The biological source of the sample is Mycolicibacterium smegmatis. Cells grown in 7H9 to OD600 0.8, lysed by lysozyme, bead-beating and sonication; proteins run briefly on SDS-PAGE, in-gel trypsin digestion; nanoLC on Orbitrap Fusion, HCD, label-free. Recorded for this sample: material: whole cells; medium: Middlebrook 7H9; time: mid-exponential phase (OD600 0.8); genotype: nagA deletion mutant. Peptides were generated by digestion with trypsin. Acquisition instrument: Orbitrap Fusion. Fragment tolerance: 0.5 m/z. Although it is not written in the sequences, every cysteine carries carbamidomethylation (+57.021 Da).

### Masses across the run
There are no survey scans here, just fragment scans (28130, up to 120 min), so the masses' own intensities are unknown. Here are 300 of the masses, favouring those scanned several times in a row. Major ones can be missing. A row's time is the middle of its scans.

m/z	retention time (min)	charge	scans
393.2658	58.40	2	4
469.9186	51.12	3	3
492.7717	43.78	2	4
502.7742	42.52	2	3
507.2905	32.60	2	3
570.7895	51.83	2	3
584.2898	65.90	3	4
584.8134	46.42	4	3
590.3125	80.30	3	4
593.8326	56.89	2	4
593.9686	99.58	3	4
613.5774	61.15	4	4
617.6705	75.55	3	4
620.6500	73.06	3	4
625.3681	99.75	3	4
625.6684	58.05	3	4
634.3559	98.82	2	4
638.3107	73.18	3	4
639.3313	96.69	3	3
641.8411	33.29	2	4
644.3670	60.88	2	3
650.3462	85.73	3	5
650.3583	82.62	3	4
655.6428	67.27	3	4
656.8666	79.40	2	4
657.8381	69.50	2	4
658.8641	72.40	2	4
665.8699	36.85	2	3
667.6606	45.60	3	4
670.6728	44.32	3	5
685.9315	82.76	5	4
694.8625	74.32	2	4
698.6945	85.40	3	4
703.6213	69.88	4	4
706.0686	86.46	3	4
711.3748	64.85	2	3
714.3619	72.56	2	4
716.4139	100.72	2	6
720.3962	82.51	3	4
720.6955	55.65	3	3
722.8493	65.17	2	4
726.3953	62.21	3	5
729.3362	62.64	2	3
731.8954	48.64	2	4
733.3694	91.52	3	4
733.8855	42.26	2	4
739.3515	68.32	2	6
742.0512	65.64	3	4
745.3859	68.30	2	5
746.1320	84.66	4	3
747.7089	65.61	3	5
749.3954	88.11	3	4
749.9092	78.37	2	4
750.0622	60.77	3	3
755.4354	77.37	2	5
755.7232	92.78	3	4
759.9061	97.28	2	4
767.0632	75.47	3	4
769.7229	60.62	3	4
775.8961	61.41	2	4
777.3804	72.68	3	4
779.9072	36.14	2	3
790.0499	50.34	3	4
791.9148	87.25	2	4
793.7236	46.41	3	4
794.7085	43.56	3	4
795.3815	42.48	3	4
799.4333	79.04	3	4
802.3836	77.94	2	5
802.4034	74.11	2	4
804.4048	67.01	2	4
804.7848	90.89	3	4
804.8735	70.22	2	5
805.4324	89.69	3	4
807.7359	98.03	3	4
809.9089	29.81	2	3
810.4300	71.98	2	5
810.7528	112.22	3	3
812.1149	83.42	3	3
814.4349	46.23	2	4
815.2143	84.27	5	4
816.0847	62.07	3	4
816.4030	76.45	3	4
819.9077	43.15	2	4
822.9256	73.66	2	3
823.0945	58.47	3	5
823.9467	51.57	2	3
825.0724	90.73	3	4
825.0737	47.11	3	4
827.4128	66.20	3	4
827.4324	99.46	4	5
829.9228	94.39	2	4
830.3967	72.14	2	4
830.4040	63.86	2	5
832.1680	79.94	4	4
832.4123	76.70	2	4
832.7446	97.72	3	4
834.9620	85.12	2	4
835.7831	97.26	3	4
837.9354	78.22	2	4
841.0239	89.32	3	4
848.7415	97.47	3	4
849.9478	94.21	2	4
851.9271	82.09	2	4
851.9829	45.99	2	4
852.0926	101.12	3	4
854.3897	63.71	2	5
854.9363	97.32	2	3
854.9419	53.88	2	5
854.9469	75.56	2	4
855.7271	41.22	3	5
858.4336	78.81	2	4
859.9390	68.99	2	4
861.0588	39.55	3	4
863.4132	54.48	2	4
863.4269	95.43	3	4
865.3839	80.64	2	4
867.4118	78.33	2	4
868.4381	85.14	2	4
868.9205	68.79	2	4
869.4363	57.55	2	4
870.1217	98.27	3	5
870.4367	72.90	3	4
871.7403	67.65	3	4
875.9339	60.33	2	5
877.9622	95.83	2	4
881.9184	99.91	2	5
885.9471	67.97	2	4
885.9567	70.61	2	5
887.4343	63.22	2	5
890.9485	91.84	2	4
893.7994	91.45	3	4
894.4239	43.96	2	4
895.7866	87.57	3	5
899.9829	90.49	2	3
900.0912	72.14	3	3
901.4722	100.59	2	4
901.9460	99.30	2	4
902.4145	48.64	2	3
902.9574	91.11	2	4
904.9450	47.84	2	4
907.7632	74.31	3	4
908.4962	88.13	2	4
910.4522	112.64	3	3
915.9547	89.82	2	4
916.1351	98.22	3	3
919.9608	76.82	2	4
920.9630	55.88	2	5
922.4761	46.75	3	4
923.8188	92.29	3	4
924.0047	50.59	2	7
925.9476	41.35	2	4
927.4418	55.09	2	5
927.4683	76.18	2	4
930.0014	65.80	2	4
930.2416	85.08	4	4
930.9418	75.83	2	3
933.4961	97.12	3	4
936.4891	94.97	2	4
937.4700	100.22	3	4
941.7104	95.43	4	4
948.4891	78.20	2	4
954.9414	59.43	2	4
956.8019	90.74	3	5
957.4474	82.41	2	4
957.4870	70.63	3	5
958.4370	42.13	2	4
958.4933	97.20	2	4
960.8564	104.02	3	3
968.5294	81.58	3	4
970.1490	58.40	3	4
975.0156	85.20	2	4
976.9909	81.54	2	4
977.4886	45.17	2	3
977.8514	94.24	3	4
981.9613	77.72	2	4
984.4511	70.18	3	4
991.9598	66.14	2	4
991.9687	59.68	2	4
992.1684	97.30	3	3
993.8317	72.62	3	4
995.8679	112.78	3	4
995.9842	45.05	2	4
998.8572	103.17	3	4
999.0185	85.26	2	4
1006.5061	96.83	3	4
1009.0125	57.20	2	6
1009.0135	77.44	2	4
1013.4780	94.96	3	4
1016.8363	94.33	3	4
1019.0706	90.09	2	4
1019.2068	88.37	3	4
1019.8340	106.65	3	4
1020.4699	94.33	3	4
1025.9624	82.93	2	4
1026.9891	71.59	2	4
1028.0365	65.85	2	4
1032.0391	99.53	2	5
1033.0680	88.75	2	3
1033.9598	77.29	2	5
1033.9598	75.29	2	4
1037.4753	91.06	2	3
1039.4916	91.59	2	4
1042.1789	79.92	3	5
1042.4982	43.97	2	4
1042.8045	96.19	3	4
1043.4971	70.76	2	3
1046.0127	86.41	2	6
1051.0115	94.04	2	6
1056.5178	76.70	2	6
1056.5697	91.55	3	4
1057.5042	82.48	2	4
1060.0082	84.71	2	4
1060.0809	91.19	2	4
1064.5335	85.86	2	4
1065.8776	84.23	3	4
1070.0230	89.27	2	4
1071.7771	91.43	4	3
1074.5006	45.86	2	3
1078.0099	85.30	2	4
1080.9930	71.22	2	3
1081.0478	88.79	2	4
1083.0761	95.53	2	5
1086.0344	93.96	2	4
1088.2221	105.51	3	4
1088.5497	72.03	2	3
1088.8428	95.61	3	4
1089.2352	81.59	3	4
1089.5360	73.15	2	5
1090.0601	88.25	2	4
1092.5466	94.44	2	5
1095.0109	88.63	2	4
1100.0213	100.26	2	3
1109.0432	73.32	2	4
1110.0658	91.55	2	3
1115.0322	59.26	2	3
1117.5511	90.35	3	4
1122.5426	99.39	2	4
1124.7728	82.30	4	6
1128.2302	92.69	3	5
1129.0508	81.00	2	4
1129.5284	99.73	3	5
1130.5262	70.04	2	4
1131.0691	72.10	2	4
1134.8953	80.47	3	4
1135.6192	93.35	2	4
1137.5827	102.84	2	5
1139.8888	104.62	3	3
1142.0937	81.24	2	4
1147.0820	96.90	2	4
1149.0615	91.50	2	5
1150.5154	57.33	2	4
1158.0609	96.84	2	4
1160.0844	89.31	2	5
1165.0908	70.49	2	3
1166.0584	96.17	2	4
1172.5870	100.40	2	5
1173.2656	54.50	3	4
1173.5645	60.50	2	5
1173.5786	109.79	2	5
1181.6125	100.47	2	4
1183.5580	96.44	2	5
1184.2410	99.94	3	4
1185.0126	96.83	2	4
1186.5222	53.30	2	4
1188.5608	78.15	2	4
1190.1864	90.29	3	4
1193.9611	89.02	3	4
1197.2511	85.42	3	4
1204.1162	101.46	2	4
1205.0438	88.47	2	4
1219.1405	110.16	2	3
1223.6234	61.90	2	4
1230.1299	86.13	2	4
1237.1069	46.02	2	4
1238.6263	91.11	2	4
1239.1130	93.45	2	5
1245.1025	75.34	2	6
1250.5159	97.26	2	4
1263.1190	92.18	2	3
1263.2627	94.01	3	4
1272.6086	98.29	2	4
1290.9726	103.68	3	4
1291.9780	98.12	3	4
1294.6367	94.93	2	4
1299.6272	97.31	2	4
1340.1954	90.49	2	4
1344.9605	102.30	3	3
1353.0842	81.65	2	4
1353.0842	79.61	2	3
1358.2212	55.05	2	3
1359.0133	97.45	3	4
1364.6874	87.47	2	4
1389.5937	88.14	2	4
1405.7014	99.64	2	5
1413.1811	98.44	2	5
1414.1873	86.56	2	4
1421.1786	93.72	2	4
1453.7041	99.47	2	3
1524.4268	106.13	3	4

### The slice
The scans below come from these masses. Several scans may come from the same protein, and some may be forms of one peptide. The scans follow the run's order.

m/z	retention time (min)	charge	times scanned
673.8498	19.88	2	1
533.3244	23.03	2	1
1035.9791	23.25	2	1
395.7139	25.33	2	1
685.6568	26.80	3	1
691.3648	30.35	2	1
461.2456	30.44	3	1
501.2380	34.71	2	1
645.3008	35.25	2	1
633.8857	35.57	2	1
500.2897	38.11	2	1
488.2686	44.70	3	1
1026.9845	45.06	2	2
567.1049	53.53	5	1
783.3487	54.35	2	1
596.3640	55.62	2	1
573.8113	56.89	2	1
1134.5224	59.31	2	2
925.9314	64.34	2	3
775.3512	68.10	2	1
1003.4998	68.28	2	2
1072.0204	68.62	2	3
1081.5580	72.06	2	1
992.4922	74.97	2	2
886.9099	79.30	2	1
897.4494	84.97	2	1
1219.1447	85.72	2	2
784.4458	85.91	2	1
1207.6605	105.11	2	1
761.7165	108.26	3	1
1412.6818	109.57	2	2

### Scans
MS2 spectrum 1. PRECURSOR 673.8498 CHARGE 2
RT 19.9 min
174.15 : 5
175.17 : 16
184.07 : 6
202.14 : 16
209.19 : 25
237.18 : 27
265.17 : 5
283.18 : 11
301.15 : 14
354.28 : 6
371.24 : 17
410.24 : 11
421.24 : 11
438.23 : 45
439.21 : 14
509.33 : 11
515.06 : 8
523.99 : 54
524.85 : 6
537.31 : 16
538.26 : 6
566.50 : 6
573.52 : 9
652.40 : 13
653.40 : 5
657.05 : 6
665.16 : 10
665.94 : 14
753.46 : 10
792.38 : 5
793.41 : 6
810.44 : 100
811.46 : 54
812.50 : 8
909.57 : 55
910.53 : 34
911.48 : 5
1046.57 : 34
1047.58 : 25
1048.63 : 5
Candidate: NSVHVGTGSHPVR
Estimated confidence: 99%
Also possible: -
Source protein: Methionyl-tRNA formyltransferase (fmt, A0QWU2)
Annotated peaks: y1 = 175.17 | y3 = 371.24 | y6 = 652.40 | y7 = 753.46 | y8 = 810.44 | y9 = 909.57 | y10 = 1046.57 | y10^2 = 523.99 | y11^2 = 573.52 | b2 = 202.14 | b3 = 301.15 | b4 = 438.23 | b5 = 537.31 | y3-NH3 = 354.28 | y8-H2O = 792.38 | y8-NH3 = 793.41 | b2-H2O = 184.07 | b3-H2O = 283.18 | b4-NH3 = 421.24 | a2 = 174.15 | a4 = 410.24 | a5 = 509.33 | prec-H2O^2 = 665.16 | b4+i = 439.21 | b5+i = 538.26 | y6+i = 653.40 | y8+i = 811.46 | y9+i = 910.53 | y10+i = 1047.58

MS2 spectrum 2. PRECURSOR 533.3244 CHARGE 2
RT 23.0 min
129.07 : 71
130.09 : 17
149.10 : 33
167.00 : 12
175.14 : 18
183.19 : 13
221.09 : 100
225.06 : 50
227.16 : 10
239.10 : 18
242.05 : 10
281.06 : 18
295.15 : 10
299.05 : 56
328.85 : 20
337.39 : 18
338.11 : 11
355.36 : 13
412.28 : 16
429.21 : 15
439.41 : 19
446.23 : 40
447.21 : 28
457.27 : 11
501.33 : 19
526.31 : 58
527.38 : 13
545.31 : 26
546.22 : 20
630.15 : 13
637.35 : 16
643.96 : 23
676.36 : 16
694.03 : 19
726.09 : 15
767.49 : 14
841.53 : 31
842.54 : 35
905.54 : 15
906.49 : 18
Candidate: LGQIQPPGKK
Estimated confidence: 90%
Also possible: -
Source protein: Methionyl-tRNA formyltransferase (fmt, A0QWU2)
Annotated peaks: y4 = 429.21 | y5 = 526.31 | y7 = 767.49 | b3 = 299.05 | b4 = 412.28 | b6 = 637.35 | y1-H2O = 129.07 | b3-H2O = 281.06 | y5+i = 527.38

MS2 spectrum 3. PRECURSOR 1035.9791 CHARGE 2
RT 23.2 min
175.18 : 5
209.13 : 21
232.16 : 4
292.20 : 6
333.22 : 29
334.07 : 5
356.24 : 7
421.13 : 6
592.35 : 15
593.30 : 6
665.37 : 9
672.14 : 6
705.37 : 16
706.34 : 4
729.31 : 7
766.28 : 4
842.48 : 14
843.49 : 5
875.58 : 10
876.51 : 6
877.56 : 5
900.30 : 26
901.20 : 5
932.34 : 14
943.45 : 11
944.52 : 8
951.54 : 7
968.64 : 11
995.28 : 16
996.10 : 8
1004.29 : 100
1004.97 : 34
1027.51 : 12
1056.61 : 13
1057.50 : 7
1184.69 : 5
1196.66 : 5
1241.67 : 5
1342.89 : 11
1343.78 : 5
Candidate: AHM[+15.9949]EEDTGKLTHLGSDTGR
Estimated confidence: 99%
Also possible: -
Source protein: Aspartyl/glutamyl-tRNA(Asn/Gln) amidotransferase subunit B (gatB, A0QUX1)
Annotated peaks: y1 = 175.18 | y2 = 232.16 | y3 = 333.22 | y6 = 592.35 | y7 = 705.37 | y8 = 842.48 | y9 = 943.45 | y10 = 1056.61 | y11 = 1184.69 | y12 = 1241.67 | y13 = 1342.89 | y13^2 = 672.14 | y17^2 = 932.34 | b2 = 209.13 | b3 = 356.24 | b6 = 729.31 | y6+i = 593.30 | y7+i = 706.34 | y8+i = 843.49 | y9+i = 944.52 | y10+i = 1057.50 | y13+i = 1343.78

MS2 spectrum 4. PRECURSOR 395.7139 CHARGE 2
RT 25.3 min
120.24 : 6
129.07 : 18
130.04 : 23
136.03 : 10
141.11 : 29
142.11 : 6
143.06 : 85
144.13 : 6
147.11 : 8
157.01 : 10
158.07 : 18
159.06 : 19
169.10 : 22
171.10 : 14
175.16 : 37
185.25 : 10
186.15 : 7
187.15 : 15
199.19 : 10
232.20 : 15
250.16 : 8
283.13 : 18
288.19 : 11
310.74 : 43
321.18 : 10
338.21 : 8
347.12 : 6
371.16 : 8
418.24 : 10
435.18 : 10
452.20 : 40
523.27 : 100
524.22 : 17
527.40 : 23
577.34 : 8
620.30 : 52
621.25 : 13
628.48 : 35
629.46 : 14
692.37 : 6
Candidate: GIPANYR
Estimated confidence: 98%
Also possible: -
Source protein: catalase (MSMEI_6071, I7GAC8)
Annotated peaks: y1 = 175.16 | y2 = 338.21 | y3 = 452.20 | y4 = 523.27 | y5 = 620.30 | y5^2 = 310.74 | b2 = 171.10 | y1-H2O = 157.01 | y1-NH3 = 158.07 | b3-H2O = 250.16 | a2 = 143.06 | b4-H2O or y2-NH3 = 321.18 | b5-H2O or y3-NH3 = 435.18 | immonium Y = 136.03 | y4+i = 524.22 | y5+i = 621.25

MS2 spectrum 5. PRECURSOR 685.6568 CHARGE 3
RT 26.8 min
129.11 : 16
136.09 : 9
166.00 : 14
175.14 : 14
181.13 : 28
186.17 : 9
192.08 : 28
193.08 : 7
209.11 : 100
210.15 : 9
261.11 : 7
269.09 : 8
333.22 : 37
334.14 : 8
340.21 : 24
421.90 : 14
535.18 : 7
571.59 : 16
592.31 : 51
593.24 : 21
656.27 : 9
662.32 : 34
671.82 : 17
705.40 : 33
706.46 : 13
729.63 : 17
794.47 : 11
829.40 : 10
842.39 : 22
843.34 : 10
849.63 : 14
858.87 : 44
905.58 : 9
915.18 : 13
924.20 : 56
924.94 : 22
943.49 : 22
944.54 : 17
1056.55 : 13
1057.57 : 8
Relative to scan 3, the neutral mass is about 16.00 Da lighter. Shared peaks include that scan's y1, y3, y6, y7, y8, y9, y10 and y13^2. Moved by the same mass, divided by the ion's charge: that scan's b3 to 340.21, y17^2 to 924.20.
Candidate: AHMEEDTGKLTHLGSDTGR
Estimated confidence: 99%
Also possible: -
Source protein: Aspartyl/glutamyl-tRNA(Asn/Gln) amidotransferase subunit B (gatB, A0QUX1)
Annotated peaks: y1 = 175.14 | y3 = 333.22 | y5 = 535.18 | y6 = 592.31 | y7 = 705.40 | y8 = 842.39 | y8^2 = 421.90 | y9 = 943.49 | y10 = 1056.55 | y13^2 = 671.82 | y14^2 = 729.63 | y16^2 = 858.87 | y17^2 = 924.20 | y18^3 = 662.32 | b2 = 209.11 | b3 = 340.21 | y16-H2O^2 = 849.63 | y17-H2O^2 = 915.18 | a2 = 181.13 | y6+i = 593.24 | y7+i = 706.46 | y8+i = 843.34 | y10+i = 1057.57

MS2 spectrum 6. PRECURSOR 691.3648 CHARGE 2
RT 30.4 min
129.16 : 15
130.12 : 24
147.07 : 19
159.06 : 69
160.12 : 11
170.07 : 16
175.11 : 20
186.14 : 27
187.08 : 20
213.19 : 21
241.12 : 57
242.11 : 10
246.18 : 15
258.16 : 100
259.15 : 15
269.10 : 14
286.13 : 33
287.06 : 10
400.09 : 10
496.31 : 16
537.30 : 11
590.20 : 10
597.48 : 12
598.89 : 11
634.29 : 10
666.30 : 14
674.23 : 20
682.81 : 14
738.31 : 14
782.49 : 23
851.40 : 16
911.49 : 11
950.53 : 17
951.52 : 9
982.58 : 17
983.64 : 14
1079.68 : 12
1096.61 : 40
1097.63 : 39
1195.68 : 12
Candidate: WVNAEGQTHLVK
Estimated confidence: 99%
Also possible: -
Source protein: catalase (MSMEI_6071, I7GAC8)
Annotated peaks: y1 = 147.07 | y2 = 246.18 | y4 = 496.31 | y5 = 597.48 | y7 = 782.49 | y8 = 911.49 | y9 = 982.58 | y10 = 1096.61 | y11 = 1195.68 | b2 = 286.13 | b3 = 400.09 | y1-H2O = 129.16 | y1-NH3 = 130.12 | b2-NH3 = 269.10 | a2 = 258.16 | y9+i = 983.64

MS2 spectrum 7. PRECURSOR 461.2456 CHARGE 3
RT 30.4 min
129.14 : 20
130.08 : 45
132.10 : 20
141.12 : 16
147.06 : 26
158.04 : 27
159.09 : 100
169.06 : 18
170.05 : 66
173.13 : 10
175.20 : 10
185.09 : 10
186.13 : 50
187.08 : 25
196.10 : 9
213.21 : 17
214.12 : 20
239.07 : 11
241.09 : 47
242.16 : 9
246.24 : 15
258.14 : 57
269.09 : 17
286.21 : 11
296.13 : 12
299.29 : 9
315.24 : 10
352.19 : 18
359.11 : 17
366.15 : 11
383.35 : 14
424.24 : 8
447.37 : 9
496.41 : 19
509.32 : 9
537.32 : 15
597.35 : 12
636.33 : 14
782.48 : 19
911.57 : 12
The same neutral mass as scan 6, at another charge and at about the same time. Recurring here: scan 6's b2, y1, y2, y4, y5, y7 and y8.
Candidate: WVNAEGQTHLVK
Estimated confidence: 99%
Also possible: -
Source protein: catalase (MSMEI_6071, I7GAC8)
Annotated peaks: y1 = 147.06 | y2 = 246.24 | y4 = 496.41 | y5 = 597.35 | y5^2 = 299.29 | y7 = 782.48 | y8 = 911.57 | b2 = 286.21 | y1-H2O = 129.14 | y1-NH3 = 130.08 | y8-H2O^2 = 447.37 | a2 = 258.14 | immonium W = 159.09

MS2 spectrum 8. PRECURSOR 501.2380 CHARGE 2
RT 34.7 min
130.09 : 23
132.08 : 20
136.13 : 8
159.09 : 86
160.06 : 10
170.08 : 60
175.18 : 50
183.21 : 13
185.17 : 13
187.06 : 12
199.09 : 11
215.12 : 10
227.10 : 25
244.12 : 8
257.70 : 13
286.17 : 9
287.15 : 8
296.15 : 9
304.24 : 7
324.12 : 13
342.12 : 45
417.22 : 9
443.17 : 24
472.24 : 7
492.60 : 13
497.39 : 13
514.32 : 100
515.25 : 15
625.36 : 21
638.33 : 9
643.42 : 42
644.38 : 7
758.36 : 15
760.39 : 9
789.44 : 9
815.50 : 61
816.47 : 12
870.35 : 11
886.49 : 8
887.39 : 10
Candidate: WGDEPIER
Estimated confidence: 99%
Also possible: -
Source protein: catalase (MSMEI_6071, I7GAC8)
Annotated peaks: y1 = 175.18 | y2 = 304.24 | y3 = 417.22 | y4 = 514.32 | y4^2 = 257.70 | y5 = 643.42 | y6 = 758.36 | y7 = 815.50 | b2 = 244.12 | y2-H2O = 286.17 | y5-H2O = 625.36 | y4+i = 515.25 | y5+i = 644.38 | y7+i = 816.47

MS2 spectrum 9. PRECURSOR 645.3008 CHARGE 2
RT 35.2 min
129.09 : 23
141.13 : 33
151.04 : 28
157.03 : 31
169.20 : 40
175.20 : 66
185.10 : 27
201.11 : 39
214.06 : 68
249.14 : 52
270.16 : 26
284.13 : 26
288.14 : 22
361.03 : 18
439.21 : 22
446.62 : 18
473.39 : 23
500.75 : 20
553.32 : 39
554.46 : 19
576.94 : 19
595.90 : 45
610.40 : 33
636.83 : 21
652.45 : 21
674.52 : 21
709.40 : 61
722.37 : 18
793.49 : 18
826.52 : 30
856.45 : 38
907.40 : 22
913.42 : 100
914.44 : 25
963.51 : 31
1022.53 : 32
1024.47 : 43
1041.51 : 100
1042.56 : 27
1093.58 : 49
Candidate: TM[+15.9949]QGFGVNTYR
Estimated confidence: 99%
Also possible: -
Source protein: catalase (MSMEI_6071, I7GAC8)
Annotated peaks: y1 = 175.20 | y3 = 439.21 | y4 = 553.32 | y5 = 652.45 | y6 = 709.40 | y7 = 856.45 | y8 = 913.42 | y9 = 1041.51 | b2 = 249.14 | y4+i = 554.46 | y8+i = 914.44 | y9+i = 1042.56

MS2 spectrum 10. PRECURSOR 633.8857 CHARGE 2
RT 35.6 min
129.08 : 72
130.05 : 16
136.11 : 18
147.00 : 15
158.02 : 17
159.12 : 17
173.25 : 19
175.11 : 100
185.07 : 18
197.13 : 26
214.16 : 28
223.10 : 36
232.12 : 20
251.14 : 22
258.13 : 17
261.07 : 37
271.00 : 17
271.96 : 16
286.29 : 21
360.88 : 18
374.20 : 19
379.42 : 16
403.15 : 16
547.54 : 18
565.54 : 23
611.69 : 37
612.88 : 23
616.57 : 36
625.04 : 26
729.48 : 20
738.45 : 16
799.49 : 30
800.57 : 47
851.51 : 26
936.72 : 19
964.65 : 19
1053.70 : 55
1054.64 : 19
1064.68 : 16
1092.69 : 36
Candidate: GRGPVATVLIQR
Estimated confidence: 99%
Also possible: -
Source protein: Translation initiation factor IF-2 (infB, I7FJV9)
Annotated peaks: y1 = 175.11 | y6 = 729.48 | y7 = 800.57 | y10 = 1053.70 | b2 = 214.16 | b8 = 738.45 | b9 = 851.51 | b10 = 964.65 | b11 = 1092.69 | b2-NH3 = 197.13 | a11 = 1064.68 | prec-H2O^2 = 625.04 | y10+i = 1054.64

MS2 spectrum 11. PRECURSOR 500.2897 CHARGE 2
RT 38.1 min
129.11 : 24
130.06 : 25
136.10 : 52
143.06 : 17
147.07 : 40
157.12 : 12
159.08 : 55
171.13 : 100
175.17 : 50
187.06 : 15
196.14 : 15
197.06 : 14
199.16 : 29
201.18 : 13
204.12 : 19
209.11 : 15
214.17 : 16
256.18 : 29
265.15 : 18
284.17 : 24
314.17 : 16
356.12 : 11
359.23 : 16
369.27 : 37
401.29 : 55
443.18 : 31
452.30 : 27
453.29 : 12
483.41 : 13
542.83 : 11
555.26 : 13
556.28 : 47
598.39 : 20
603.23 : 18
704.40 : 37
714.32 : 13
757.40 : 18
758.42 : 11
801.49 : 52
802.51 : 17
Candidate: VVPTDELVK
Estimated confidence: 99%
Also possible: -
Source protein: Coa-transferase (Alpha subunit) (MSMEI_5841, I7GFY8)
Annotated peaks: y1 = 147.07 | y3 = 359.23 | y5 = 603.23 | y6 = 704.40 | y7 = 801.49 | y7^2 = 401.29 | b2 = 199.16 | y1-H2O = 129.11 | y1-NH3 = 130.06 | a2 = 171.13 | y7+i = 802.51

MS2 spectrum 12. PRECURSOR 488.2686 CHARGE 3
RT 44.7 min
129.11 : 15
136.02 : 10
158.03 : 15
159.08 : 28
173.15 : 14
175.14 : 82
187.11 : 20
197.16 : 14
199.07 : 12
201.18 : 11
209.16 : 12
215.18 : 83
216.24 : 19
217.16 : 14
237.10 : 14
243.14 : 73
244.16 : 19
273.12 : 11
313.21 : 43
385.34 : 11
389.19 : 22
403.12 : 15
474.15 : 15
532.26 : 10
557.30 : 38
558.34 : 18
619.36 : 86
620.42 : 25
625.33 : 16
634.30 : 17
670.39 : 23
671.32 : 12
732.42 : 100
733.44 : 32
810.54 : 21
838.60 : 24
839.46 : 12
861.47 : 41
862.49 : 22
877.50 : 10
Candidate: VRWDLPAHVVDR
Estimated confidence: 99%
Also possible: -
Source protein: Methionyl-tRNA formyltransferase (fmt, A0QWU2)
Annotated peaks: y1 = 175.14 | y3 = 389.19 | y5 = 625.33 | y5^2 = 313.21 | b4 = 557.30 | b5 = 670.39 | b7 = 838.60 | y2-NH3 = 273.12 | immonium W = 159.08 | b4+i = 558.34 | b5+i = 671.32 | b7+i = 839.46

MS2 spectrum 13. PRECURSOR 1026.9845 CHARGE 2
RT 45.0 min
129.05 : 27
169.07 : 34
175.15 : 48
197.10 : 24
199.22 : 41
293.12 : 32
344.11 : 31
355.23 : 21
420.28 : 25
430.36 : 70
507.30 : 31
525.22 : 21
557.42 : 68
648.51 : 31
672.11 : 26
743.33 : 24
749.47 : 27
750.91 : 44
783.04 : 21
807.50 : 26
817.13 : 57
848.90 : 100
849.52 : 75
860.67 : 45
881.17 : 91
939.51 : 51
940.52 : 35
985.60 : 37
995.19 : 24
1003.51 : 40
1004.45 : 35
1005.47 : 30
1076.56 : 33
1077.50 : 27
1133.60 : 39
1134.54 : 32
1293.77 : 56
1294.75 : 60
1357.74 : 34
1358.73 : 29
Candidate: YEPVM[+15.9949]GM[+15.9949]EVHVELSTATK
Estimated confidence: 90%
Also possible: -
Source protein: Aspartyl/glutamyl-tRNA(Asn/Gln) amidotransferase subunit B (gatB, A0QUX1)
Annotated peaks: y4 = 420.28 | y5 = 507.30 | y7 = 749.47 | y9 = 985.60 | y14^2 = 783.04 | y16^2 = 881.17 | b2 = 293.12 | y1-H2O = 129.05 | y12-H2O^2 = 672.11

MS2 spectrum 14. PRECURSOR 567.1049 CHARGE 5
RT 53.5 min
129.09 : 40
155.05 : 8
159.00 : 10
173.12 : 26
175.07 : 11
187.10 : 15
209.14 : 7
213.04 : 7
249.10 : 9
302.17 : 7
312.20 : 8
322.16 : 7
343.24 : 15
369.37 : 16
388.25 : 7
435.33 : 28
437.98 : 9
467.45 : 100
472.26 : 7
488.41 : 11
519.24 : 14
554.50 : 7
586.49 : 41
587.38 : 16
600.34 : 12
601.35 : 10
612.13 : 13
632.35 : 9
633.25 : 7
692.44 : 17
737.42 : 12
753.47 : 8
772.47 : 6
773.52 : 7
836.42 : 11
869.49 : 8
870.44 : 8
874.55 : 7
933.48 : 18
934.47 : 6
Candidate: DAIKFPDVIHALKPDPVTHHQEPAR
Estimated confidence: 99%
Also possible: -
Source protein: catalase (MSMEI_6071, I7GAC8)
Annotated peaks: y1 = 175.07 | y3 = 343.24 | y4 = 472.26 | y5 = 600.34 | y6 = 737.42 | y6^2 = 369.37 | y7 = 874.55 | y7^2 = 437.98 | y8^2 = 488.41 | y10^2 = 586.49 | y12^2 = 692.44 | y20^3 = 753.47 | b2 = 187.10 | b14^2 = 773.52 | b8-NH3 = 869.49

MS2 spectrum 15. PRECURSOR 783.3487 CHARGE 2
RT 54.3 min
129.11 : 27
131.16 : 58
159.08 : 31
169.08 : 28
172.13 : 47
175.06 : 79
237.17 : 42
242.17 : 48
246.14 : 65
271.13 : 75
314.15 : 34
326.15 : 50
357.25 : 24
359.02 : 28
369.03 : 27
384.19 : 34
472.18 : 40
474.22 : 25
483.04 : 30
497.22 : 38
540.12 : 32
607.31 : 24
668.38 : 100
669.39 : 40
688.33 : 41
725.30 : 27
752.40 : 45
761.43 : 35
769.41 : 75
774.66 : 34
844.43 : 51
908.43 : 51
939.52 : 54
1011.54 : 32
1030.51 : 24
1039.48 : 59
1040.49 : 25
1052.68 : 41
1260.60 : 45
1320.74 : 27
Candidate: IQDDWGVSDEVM[+15.9949]R
Estimated confidence: 99%
Also possible: -
Source protein: Aspartyl/glutamyl-tRNA(Asn/Gln) amidotransferase subunit B (gatB, A0QUX1)
Annotated peaks: y1 = 175.06 | y6 = 752.40 | y8 = 908.43 | b2 = 242.17 | b3 = 357.25 | b4 = 472.18 | prec-H2O^2 = 774.66 | immonium W = 159.08

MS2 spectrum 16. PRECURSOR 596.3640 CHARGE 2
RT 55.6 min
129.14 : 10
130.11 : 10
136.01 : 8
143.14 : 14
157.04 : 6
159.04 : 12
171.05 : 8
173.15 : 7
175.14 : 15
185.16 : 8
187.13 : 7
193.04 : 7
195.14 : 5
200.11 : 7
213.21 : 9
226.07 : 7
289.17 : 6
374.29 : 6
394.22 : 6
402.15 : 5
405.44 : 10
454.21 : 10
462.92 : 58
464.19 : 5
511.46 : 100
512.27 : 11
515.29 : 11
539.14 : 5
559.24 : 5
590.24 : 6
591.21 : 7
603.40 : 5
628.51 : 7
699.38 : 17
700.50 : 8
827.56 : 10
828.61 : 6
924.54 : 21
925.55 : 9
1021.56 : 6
Candidate: AVPPQALLINR
Estimated confidence: 99%
Also possible: -
Source protein: Coa-transferase (Alpha subunit) (MSMEI_5841, I7GFY8)
Annotated peaks: y1 = 175.14 | y2 = 289.17 | y3 = 402.15 | y4 = 515.29 | y5 = 628.51 | y6 = 699.38 | y7 = 827.56 | y8 = 924.54 | y8^2 = 462.92 | y9 = 1021.56 | y9^2 = 511.46 | b2 = 171.05 | y1-H2O = 157.04 | a2 = 143.14 | y6+i = 700.50 | y7+i = 828.61 | y8+i = 925.55

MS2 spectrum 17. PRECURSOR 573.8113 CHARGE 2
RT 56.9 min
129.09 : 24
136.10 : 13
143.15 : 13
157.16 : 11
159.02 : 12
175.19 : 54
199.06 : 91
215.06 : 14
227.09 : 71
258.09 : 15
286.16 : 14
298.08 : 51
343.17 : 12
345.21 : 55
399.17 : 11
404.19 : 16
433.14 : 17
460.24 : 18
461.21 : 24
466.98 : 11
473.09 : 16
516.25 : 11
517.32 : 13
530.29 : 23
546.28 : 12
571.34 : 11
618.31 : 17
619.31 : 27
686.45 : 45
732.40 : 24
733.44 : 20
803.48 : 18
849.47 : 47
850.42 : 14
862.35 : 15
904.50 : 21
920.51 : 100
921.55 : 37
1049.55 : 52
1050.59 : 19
Candidate: PEAYIIDAVR
Estimated confidence: 99%
Also possible: -
Source protein: Acetyl-CoA acetyltransferase (MSMEG_6008, A0R4Z5)
Annotated peaks: y1 = 175.19 | y3 = 345.21 | y4 = 460.24 | y6 = 686.45 | y7 = 849.47 | y8 = 920.51 | y9 = 1049.55 | b2 = 227.09 | b3 = 298.08 | b4 = 461.21 | y1-H2O = 157.16 | y9-H2O^2 = 516.25 | a2 = 199.06 | a4 = 433.14 | a5 = 546.28 | immonium Y = 136.10 | y7+i = 850.42 | y8+i = 921.55 | y9+i = 1050.59

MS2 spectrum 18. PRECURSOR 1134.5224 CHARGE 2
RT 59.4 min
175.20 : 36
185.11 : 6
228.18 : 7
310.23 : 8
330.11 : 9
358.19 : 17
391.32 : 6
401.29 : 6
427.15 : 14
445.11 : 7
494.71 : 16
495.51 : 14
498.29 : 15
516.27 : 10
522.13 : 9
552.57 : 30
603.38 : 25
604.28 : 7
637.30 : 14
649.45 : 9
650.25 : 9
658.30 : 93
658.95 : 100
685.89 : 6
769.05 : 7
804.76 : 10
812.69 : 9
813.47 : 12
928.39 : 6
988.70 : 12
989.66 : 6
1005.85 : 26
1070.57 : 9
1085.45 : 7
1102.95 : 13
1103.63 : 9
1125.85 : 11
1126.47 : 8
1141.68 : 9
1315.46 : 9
Candidate: [+42.0106]-TDVSAQPPDPDDNRDVLTDR
Estimated confidence: 99%
Also possible: -
Source protein: catalase (MSMEI_6071, I7GAC8)
Annotated peaks: y1 = 175.20 | y3 = 391.32 | y5 = 603.38 | y8 = 988.70 | y9 = 1103.63 | y11^2 = 658.30 | y18^2 = 1005.85 | b3 = 358.19 | b4 = 445.11 | b5 = 516.27 | y9-H2O = 1085.45 | y11-H2O^2 = 649.45 | b4-H2O = 427.15 | b5-H2O = 498.29 | a3 = 330.11 | prec-H2O^2 = 1125.85 | y5+i = 604.28 | y8+i = 989.66

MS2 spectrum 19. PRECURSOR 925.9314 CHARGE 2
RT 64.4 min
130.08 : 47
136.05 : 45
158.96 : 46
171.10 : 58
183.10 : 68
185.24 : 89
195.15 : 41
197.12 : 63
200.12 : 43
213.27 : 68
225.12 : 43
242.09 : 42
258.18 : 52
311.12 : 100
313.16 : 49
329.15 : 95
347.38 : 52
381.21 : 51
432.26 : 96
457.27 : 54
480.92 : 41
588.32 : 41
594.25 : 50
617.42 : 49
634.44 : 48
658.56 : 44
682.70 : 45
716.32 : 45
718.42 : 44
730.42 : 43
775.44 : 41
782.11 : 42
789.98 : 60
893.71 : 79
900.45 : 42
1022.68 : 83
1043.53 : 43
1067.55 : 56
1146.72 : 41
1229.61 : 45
Candidate: EAQAPTADEYGPEFIGR
Estimated confidence: 90%
Also possible: -
Source protein: catalase (MSMEI_6071, I7GAC8)
Annotated peaks: y6 = 718.42 | y7 = 775.44 | y9 = 1067.55 | b3 = 329.15 | b2-H2O = 183.10 | b3-H2O = 311.12 | immonium Y = 136.05

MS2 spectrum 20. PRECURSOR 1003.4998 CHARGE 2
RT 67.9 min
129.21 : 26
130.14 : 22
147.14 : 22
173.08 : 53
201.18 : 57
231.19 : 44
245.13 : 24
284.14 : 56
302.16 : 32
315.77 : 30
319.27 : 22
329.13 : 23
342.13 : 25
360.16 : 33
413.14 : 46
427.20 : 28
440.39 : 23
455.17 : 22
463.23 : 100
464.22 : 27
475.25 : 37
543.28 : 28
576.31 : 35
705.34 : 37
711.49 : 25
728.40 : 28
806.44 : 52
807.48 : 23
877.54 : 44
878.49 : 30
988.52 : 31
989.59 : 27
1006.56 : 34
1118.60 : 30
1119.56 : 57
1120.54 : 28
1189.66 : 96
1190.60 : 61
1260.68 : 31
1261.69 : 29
Candidate: SLTEEDAAAIQATELGSATK
Estimated confidence: 99%
Also possible: -
Source protein: catalase (MSMEI_6071, I7GAC8)
Annotated peaks: y1 = 147.14 | y3 = 319.27 | y5 = 463.23 | y6 = 576.31 | y7 = 705.34 | y8 = 806.44 | y9 = 877.54 | y11 = 1118.60 | y12 = 1189.66 | y13 = 1260.68 | b2 = 201.18 | b3 = 302.16 | y1-H2O = 129.21 | y10-NH3 = 988.52 | b3-H2O = 284.14 | b4-H2O = 413.14 | b7-H2O = 728.40 | a2 = 173.08 | y5+i = 464.22 | y8+i = 807.48 | y9+i = 878.49 | y12+i = 1190.60 | y13+i = 1261.69

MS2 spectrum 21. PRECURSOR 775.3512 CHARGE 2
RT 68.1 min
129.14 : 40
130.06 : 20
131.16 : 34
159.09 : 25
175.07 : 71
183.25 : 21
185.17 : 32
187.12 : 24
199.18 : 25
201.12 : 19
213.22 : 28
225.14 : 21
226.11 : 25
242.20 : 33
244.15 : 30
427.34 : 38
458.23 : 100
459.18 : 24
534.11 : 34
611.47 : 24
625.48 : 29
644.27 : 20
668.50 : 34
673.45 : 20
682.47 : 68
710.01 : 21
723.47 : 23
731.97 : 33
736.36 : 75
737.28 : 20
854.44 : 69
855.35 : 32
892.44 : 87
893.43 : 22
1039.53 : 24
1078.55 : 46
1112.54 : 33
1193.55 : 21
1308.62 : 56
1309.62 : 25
Against scan 15, the neutral mass is about 16.00 Da lighter. Shared peaks include that scan's b2 and y1. Moved by the same mass: that scan's y6 to 736.36, y8 to 892.44.
Candidate: IQDDWGVSDEVMR
Estimated confidence: 99%
Also possible: -
Source protein: Aspartyl/glutamyl-tRNA(Asn/Gln) amidotransferase subunit B (gatB, A0QUX1)
Annotated peaks: y1 = 175.07 | y4 = 534.11 | y6 = 736.36 | y8 = 892.44 | y9 = 1078.55 | y10 = 1193.55 | y11 = 1308.62 | b2 = 242.20 | y12-H2O^2 = 710.01 | b2-NH3 = 225.14 | immonium W = 159.09 | y6+i = 737.28 | y8+i = 893.43 | y11+i = 1309.62

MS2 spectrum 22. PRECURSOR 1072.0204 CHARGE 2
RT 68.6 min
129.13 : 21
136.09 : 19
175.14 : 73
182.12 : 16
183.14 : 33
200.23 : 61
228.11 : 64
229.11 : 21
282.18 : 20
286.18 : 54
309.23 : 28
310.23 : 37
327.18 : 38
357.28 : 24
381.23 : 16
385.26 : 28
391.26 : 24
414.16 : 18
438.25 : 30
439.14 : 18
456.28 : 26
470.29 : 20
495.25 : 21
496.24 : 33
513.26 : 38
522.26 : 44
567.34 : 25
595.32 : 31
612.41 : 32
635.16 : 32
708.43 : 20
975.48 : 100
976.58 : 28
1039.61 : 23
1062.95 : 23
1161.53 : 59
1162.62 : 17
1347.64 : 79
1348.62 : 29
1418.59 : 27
Candidate: QVVEGVLAGEGEPEQVMTDR
Estimated confidence: 99%
Also possible: -
Source protein: Aspartyl/glutamyl-tRNA(Asn/Gln) amidotransferase subunit B (gatB, A0QUX1)
Annotated peaks: y1 = 175.14 | y3 = 391.26 | y4 = 522.26 | y8 = 975.48 | y10 = 1161.53 | y12 = 1347.64 | y13 = 1418.59 | b2 = 228.11 | b3 = 327.18 | b4 = 456.28 | b5 = 513.26 | b6 = 612.41 | b11 = 1039.61 | b3-H2O = 309.23 | b3-NH3 = 310.23 | b4-H2O = 438.25 | b5-H2O = 495.25 | b5-NH3 = 496.24 | b6-NH3 = 595.32 | b7-NH3 = 708.43 | a2 = 200.23 | prec-H2O^2 = 1062.95 | y8+i = 976.58 | y10+i = 1162.62 | y12+i = 1348.62

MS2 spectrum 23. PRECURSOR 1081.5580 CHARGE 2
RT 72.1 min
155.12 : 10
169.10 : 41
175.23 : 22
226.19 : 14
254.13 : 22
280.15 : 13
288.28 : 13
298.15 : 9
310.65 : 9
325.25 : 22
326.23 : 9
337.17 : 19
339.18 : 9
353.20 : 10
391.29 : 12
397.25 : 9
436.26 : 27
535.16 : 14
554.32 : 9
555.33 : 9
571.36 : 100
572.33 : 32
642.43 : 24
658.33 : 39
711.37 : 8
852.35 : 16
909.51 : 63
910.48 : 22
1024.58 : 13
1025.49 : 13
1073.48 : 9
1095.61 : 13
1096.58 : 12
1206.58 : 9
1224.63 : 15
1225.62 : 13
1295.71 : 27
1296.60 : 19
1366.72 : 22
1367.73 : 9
Candidate: VGPVTVDQAAEADGPLAPGEIR
Estimated confidence: 99%
Also possible: -
Source protein: Methionyl-tRNA formyltransferase (fmt, A0QWU2)
Annotated peaks: y1 = 175.23 | y2 = 288.28 | y5 = 571.36 | y6 = 642.43 | y9 = 909.51 | y10 = 1024.58 | y11 = 1095.61 | y12 = 1224.63 | y13 = 1295.71 | y14 = 1366.72 | b3 = 254.13 | b4 = 353.20 | y5-NH3 = 554.32 | y12-H2O = 1206.58 | b5-H2O = 436.26 | a3 = 226.19 | a4 = 325.25 | y5+i = 572.33 | y9+i = 910.48 | y12+i = 1225.62 | y13+i = 1296.60 | y14+i = 1367.73

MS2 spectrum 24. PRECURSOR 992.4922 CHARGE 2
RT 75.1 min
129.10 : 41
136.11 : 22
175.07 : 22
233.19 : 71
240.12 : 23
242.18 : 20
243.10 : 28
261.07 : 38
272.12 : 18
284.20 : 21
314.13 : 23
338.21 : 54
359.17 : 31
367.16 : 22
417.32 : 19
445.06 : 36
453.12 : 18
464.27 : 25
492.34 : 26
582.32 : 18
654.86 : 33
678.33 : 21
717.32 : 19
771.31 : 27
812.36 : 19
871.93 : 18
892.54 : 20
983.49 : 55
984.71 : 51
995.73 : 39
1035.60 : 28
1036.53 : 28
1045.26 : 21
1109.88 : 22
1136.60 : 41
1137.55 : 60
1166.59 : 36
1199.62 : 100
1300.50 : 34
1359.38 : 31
Candidate: GLSYQDAITGTGNALYSPR
Estimated confidence: 90%
Also possible: -
Source protein: Tripeptidyl-peptidase B Serine peptidase MEROPS family S33 (MSMEI_4194, I7GBS9)
Annotated peaks: y1 = 175.07 | y2 = 272.12 | y3 = 359.17 | y10 = 1035.60 | y11 = 1136.60 | b3-H2O = 240.12 | b7-H2O = 717.32 | prec-H2O^2 = 983.49 | immonium Y = 136.11

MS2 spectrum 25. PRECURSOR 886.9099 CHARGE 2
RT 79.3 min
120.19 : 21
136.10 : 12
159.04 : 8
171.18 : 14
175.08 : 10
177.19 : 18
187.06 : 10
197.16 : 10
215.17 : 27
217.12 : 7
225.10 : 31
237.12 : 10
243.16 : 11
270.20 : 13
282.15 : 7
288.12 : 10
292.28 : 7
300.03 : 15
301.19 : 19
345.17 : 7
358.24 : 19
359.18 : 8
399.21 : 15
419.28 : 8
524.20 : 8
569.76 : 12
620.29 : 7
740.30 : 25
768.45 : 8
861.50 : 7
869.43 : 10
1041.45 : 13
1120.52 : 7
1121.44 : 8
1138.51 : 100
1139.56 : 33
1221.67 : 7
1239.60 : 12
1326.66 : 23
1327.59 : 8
Candidate: ELGFSTPTAESEYWR
Estimated confidence: 99%
Also possible: -
Source protein: Acetyl-CoA acetyltransferase (MSMEG_6008, A0R4Z5)
Annotated peaks: y1 = 175.08 | y3 = 524.20 | y5 = 740.30 | y6 = 869.43 | y8 = 1041.45 | y9 = 1138.51 | y9^2 = 569.76 | y10 = 1239.60 | y10^2 = 620.29 | y11 = 1326.66 | b2 = 243.16 | b3 = 300.03 | y9-NH3 = 1121.44 | b2-H2O = 225.10 | b3-H2O = 282.15 | a2 = 215.17 | a4 = 419.28 | immonium F = 120.19 | immonium Y = 136.10 | immonium W = 159.04 | y9+i = 1139.56 | y11+i = 1327.59

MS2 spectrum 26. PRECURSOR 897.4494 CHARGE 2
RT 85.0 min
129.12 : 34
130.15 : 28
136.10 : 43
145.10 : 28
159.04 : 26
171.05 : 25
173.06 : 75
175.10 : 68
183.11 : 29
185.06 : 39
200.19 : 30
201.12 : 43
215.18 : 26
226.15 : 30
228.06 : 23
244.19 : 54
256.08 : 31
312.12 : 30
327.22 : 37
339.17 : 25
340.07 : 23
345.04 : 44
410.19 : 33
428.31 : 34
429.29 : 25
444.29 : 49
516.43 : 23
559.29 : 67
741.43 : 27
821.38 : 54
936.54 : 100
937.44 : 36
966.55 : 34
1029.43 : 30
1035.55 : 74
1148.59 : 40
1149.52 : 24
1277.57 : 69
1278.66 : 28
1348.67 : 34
Candidate: TAATTAELVDFDDVVAR
Estimated confidence: 99%
Also possible: -
Source protein: Aspartyl/glutamyl-tRNA(Asn/Gln) amidotransferase subunit B (gatB, A0QUX1)
Annotated peaks: y1 = 175.10 | y4 = 444.29 | y5 = 559.29 | y7 = 821.38 | y8 = 936.54 | y9 = 1035.55 | y10 = 1148.59 | y11 = 1277.57 | y12 = 1348.67 | b2 = 173.06 | b3 = 244.19 | y2-H2O = 228.06 | b3-H2O = 226.15 | b8-H2O = 741.43 | a2 = 145.10 | y3-H2O or b4-H2O = 327.22 | b4 or y3 = 345.04 | y8+i = 937.44 | y10+i = 1149.52 | y11+i = 1278.66

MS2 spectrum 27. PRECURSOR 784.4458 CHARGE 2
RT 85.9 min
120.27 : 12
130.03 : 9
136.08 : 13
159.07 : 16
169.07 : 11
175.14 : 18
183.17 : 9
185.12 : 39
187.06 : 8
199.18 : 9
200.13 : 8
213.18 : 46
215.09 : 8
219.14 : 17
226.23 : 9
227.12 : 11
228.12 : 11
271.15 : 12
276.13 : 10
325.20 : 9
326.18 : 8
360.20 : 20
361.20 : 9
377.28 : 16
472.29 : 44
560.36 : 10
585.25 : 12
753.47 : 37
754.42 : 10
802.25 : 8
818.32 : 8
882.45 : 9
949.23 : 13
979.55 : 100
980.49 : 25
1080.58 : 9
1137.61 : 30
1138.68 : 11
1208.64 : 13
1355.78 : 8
Candidate: LVFAGTPEPALPSLR
Estimated confidence: 99%
Also possible: -
Source protein: Methionyl-tRNA formyltransferase (fmt, A0QWU2)
Annotated peaks: y1 = 175.14 | y4 = 472.29 | y5 = 585.25 | y7 = 753.47 | y7^2 = 377.28 | y8 = 882.45 | y9 = 979.55 | y10 = 1080.58 | y11 = 1137.61 | y12 = 1208.64 | y13 = 1355.78 | b2 = 213.18 | b3 = 360.20 | y2-NH3 = 271.15 | y11-H2O^2 = 560.36 | a2 = 185.12 | immonium F = 120.27 | y7+i = 754.42 | y9+i = 980.49 | y11+i = 1138.68

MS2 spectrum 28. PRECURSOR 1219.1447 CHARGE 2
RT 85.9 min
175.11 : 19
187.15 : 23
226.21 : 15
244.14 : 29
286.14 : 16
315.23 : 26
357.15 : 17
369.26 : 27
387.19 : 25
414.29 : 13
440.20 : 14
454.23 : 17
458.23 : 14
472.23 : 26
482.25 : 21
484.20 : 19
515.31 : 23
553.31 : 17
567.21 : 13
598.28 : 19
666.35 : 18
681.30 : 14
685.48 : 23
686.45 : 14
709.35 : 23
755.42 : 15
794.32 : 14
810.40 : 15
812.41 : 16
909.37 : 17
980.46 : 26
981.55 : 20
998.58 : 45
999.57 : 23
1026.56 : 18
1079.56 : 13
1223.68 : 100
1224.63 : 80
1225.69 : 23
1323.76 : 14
Candidate: TIDGIADGSLTAVPQPSEGITVAPK
Estimated confidence: 90%
Also possible: -
Source protein: Methionyl-tRNA formyltransferase (fmt, A0QWU2)
Annotated peaks: y2 = 244.14 | y3 = 315.23 | y4 = 414.29 | y5 = 515.31 | y7 = 685.48 | y10 = 998.58 | y12 = 1223.68 | b4 = 387.19 | y2-H2O = 226.21 | y10-H2O = 980.46 | b4-H2O = 369.26 | b5-H2O = 482.25 | b6-H2O = 553.31 | b9-H2O = 812.41 | b11-H2O = 1026.56 | a2 = 187.15 | a5 = 472.23 | y10+i = 999.57 | y12+i = 1224.63

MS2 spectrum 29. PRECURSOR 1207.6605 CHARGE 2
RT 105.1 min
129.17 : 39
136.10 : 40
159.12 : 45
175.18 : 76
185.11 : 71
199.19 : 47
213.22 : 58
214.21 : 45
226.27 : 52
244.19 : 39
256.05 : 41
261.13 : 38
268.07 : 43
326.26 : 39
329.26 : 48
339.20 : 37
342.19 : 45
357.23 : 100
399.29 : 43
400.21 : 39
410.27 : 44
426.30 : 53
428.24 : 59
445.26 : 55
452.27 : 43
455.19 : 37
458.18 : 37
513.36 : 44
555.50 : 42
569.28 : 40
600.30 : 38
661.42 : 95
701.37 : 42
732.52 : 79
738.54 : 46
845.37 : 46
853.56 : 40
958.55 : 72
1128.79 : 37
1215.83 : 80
Candidate: LTAALASQISDGASAVLLASEQAVK
Estimated confidence: 90%
Also possible: -
Source protein: Acetyl-CoA acetyltransferase (MSMEG_6008, A0R4Z5)
Annotated peaks: y4 = 445.26 | y6 = 661.42 | y7 = 732.52 | y8 = 845.37 | y9 = 958.55 | y11 = 1128.79 | y12 = 1215.83 | b4 = 357.23 | y1-H2O = 129.17 | b4-H2O = 339.20 | b5-H2O = 452.27 | a4 = 329.26 | a6 = 513.36

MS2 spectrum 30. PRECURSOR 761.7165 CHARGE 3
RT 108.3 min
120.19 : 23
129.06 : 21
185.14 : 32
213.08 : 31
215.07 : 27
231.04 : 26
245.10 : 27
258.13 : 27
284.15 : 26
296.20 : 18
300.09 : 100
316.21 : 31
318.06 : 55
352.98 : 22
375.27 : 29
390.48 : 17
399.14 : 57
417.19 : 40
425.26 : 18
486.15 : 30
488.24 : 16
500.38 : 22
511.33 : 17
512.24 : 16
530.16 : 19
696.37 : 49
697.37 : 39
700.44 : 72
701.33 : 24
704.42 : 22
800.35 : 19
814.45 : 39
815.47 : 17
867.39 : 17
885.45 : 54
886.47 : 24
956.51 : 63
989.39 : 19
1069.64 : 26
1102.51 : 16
Candidate: DDSVIQAAVDEALAANPDIVEK
Estimated confidence: 99%
Also possible: -
Source protein: Aspartyl/glutamyl-tRNA(Asn/Gln) amidotransferase subunit B (gatB, A0QUX1)
Annotated peaks: y3 = 375.27 | y4 = 488.24 | y6 = 700.44 | y7 = 814.45 | y8 = 885.45 | y9 = 956.51 | y10 = 1069.64 | b2 = 231.04 | b3 = 318.06 | b4 = 417.19 | b5 = 530.16 | b8 = 800.35 | y1-H2O = 129.06 | y2-H2O = 258.13 | y8-H2O = 867.39 | b2-H2O = 213.08 | b3-H2O = 300.09 | b4-H2O = 399.14 | y6+i = 701.33 | y7+i = 815.47 | y8+i = 886.47

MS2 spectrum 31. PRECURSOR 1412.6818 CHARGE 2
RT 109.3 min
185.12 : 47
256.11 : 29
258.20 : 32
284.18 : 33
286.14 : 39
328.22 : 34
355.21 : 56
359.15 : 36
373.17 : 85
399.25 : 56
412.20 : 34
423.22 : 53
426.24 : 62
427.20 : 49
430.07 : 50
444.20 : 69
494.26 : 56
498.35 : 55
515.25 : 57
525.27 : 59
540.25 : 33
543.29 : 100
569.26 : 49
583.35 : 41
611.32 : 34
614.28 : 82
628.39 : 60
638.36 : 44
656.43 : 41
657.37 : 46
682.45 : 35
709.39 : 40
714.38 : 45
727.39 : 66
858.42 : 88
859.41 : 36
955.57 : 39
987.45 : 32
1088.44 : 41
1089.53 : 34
Candidate: LGSDVALALDVAATEFYTEGSGYAFEK
Estimated confidence: 98%
Also possible: -
Source protein: Enolase (eno, A0R3B8)
Annotated peaks: y3 = 423.22 | y4 = 494.26 | y5 = 657.37 | y6 = 714.38 | y8 = 858.42 | y9 = 987.45 | y10 = 1088.44 | b3 = 258.20 | b4 = 373.17 | b6 = 543.29 | b7 = 656.43 | b8 = 727.39 | b10 = 955.57 | b4-H2O = 355.21 | b6-H2O = 525.27 | b7-H2O = 638.36 | b8-H2O = 709.39 | y8+i = 859.41 | y10+i = 1089.53

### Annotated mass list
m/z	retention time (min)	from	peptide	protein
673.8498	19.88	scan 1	NSVHVGTGSHPVR	fmt
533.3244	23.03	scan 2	LGQIQPPGKK	fmt
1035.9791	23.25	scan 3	AHM[+15.9949]EEDTGKLTHLGSDTGR	gatB
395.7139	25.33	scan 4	GIPANYR	catalase (I7GAC8)
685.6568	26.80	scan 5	AHMEEDTGKLTHLGSDTGR	gatB
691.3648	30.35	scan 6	WVNAEGQTHLVK	catalase (I7GAC8)
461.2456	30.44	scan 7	WVNAEGQTHLVK	catalase (I7GAC8)
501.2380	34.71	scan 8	WGDEPIER	catalase (I7GAC8)
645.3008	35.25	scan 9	TM[+15.9949]QGFGVNTYR	catalase (I7GAC8)
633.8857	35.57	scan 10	GRGPVATVLIQR	infB
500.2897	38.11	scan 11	VVPTDELVK	Coa-transferase (Alpha subunit) (I7GFY8)
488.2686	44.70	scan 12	VRWDLPAHVVDR	fmt
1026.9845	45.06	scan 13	YEPVM[+15.9949]GM[+15.9949]EVHVELSTATK	gatB
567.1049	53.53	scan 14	DAIKFPDVIHALKPDPVTHHQEPAR	catalase (I7GAC8)
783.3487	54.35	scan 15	IQDDWGVSDEVM[+15.9949]R	gatB
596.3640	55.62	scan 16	AVPPQALLINR	Coa-transferase (Alpha subunit) (I7GFY8)
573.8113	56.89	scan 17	PEAYIIDAVR	Acetyl-CoA acetyltransferase (A0R4Z5)
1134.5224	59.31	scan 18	[+42.0106]-TDVSAQPPDPDDNRDVLTDR	catalase (I7GAC8)
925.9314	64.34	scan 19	EAQAPTADEYGPEFIGR	catalase (I7GAC8)
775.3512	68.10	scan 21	IQDDWGVSDEVMR	gatB
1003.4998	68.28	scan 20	SLTEEDAAAIQATELGSATK	catalase (I7GAC8)
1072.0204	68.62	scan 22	QVVEGVLAGEGEPEQVMTDR	gatB
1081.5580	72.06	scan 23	VGPVTVDQAAEADGPLAPGEIR	fmt
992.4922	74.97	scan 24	GLSYQDAITGTGNALYSPR	Tripeptidyl-peptidase B Serine peptidase MEROPS family S33 (I7GBS9)
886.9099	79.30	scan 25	ELGFSTPTAESEYWR	Acetyl-CoA acetyltransferase (A0R4Z5)
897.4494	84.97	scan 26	TAATTAELVDFDDVVAR	gatB
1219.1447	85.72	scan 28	TIDGIADGSLTAVPQPSEGITVAPK	fmt
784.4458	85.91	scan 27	LVFAGTPEPALPSLR	fmt
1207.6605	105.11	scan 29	LTAALASQISDGASAVLLASEQAVK	Acetyl-CoA acetyltransferase (A0R4Z5)
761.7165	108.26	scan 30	DDSVIQAAVDEALAANPDIVEK	gatB
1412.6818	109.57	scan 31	LGSDVALALDVAATEFYTEGSGYAFEK	eno

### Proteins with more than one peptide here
- Scans 1, 2, 12, 23, 27 and 28: 6 peptides of Methionyl-tRNA formyltransferase (fmt, A0QWU2). These scans cover residues 3-17, 180-204, 212-223, 245-266 and 270-292 of its 312 residues.
- Scans 3, 5, 13, 15, 21, 22, 26 and 30: 6 peptides of Aspartyl/glutamyl-tRNA(Asn/Gln) amidotransferase subunit B (gatB, A0QUX1). These scans cover residues 2-36, 138-156, 332-344, 416-435 and 442-463 of its 503 residues.
- Scans 4, 6, 7, 8, 9, 14, 18, 19 and 20: 8 peptides of catalase (MSMEI_6071, I7GAC8). These scans cover residues 2-21, 82-89, 153-177, 200-229, 240-259 and 413-429 of its 553 residues.
- Scans 11 and 16: 2 peptides of Coa-transferase (Alpha subunit) (MSMEI_5841, I7GFY8). These scans cover residues 204-223 of its 295 residues.
- Scans 17, 25 and 29: 3 peptides of Acetyl-CoA acetyltransferase (MSMEG_6008, A0R4Z5). These scans cover residues 2-11, 133-147 and 231-255 of its 382 residues.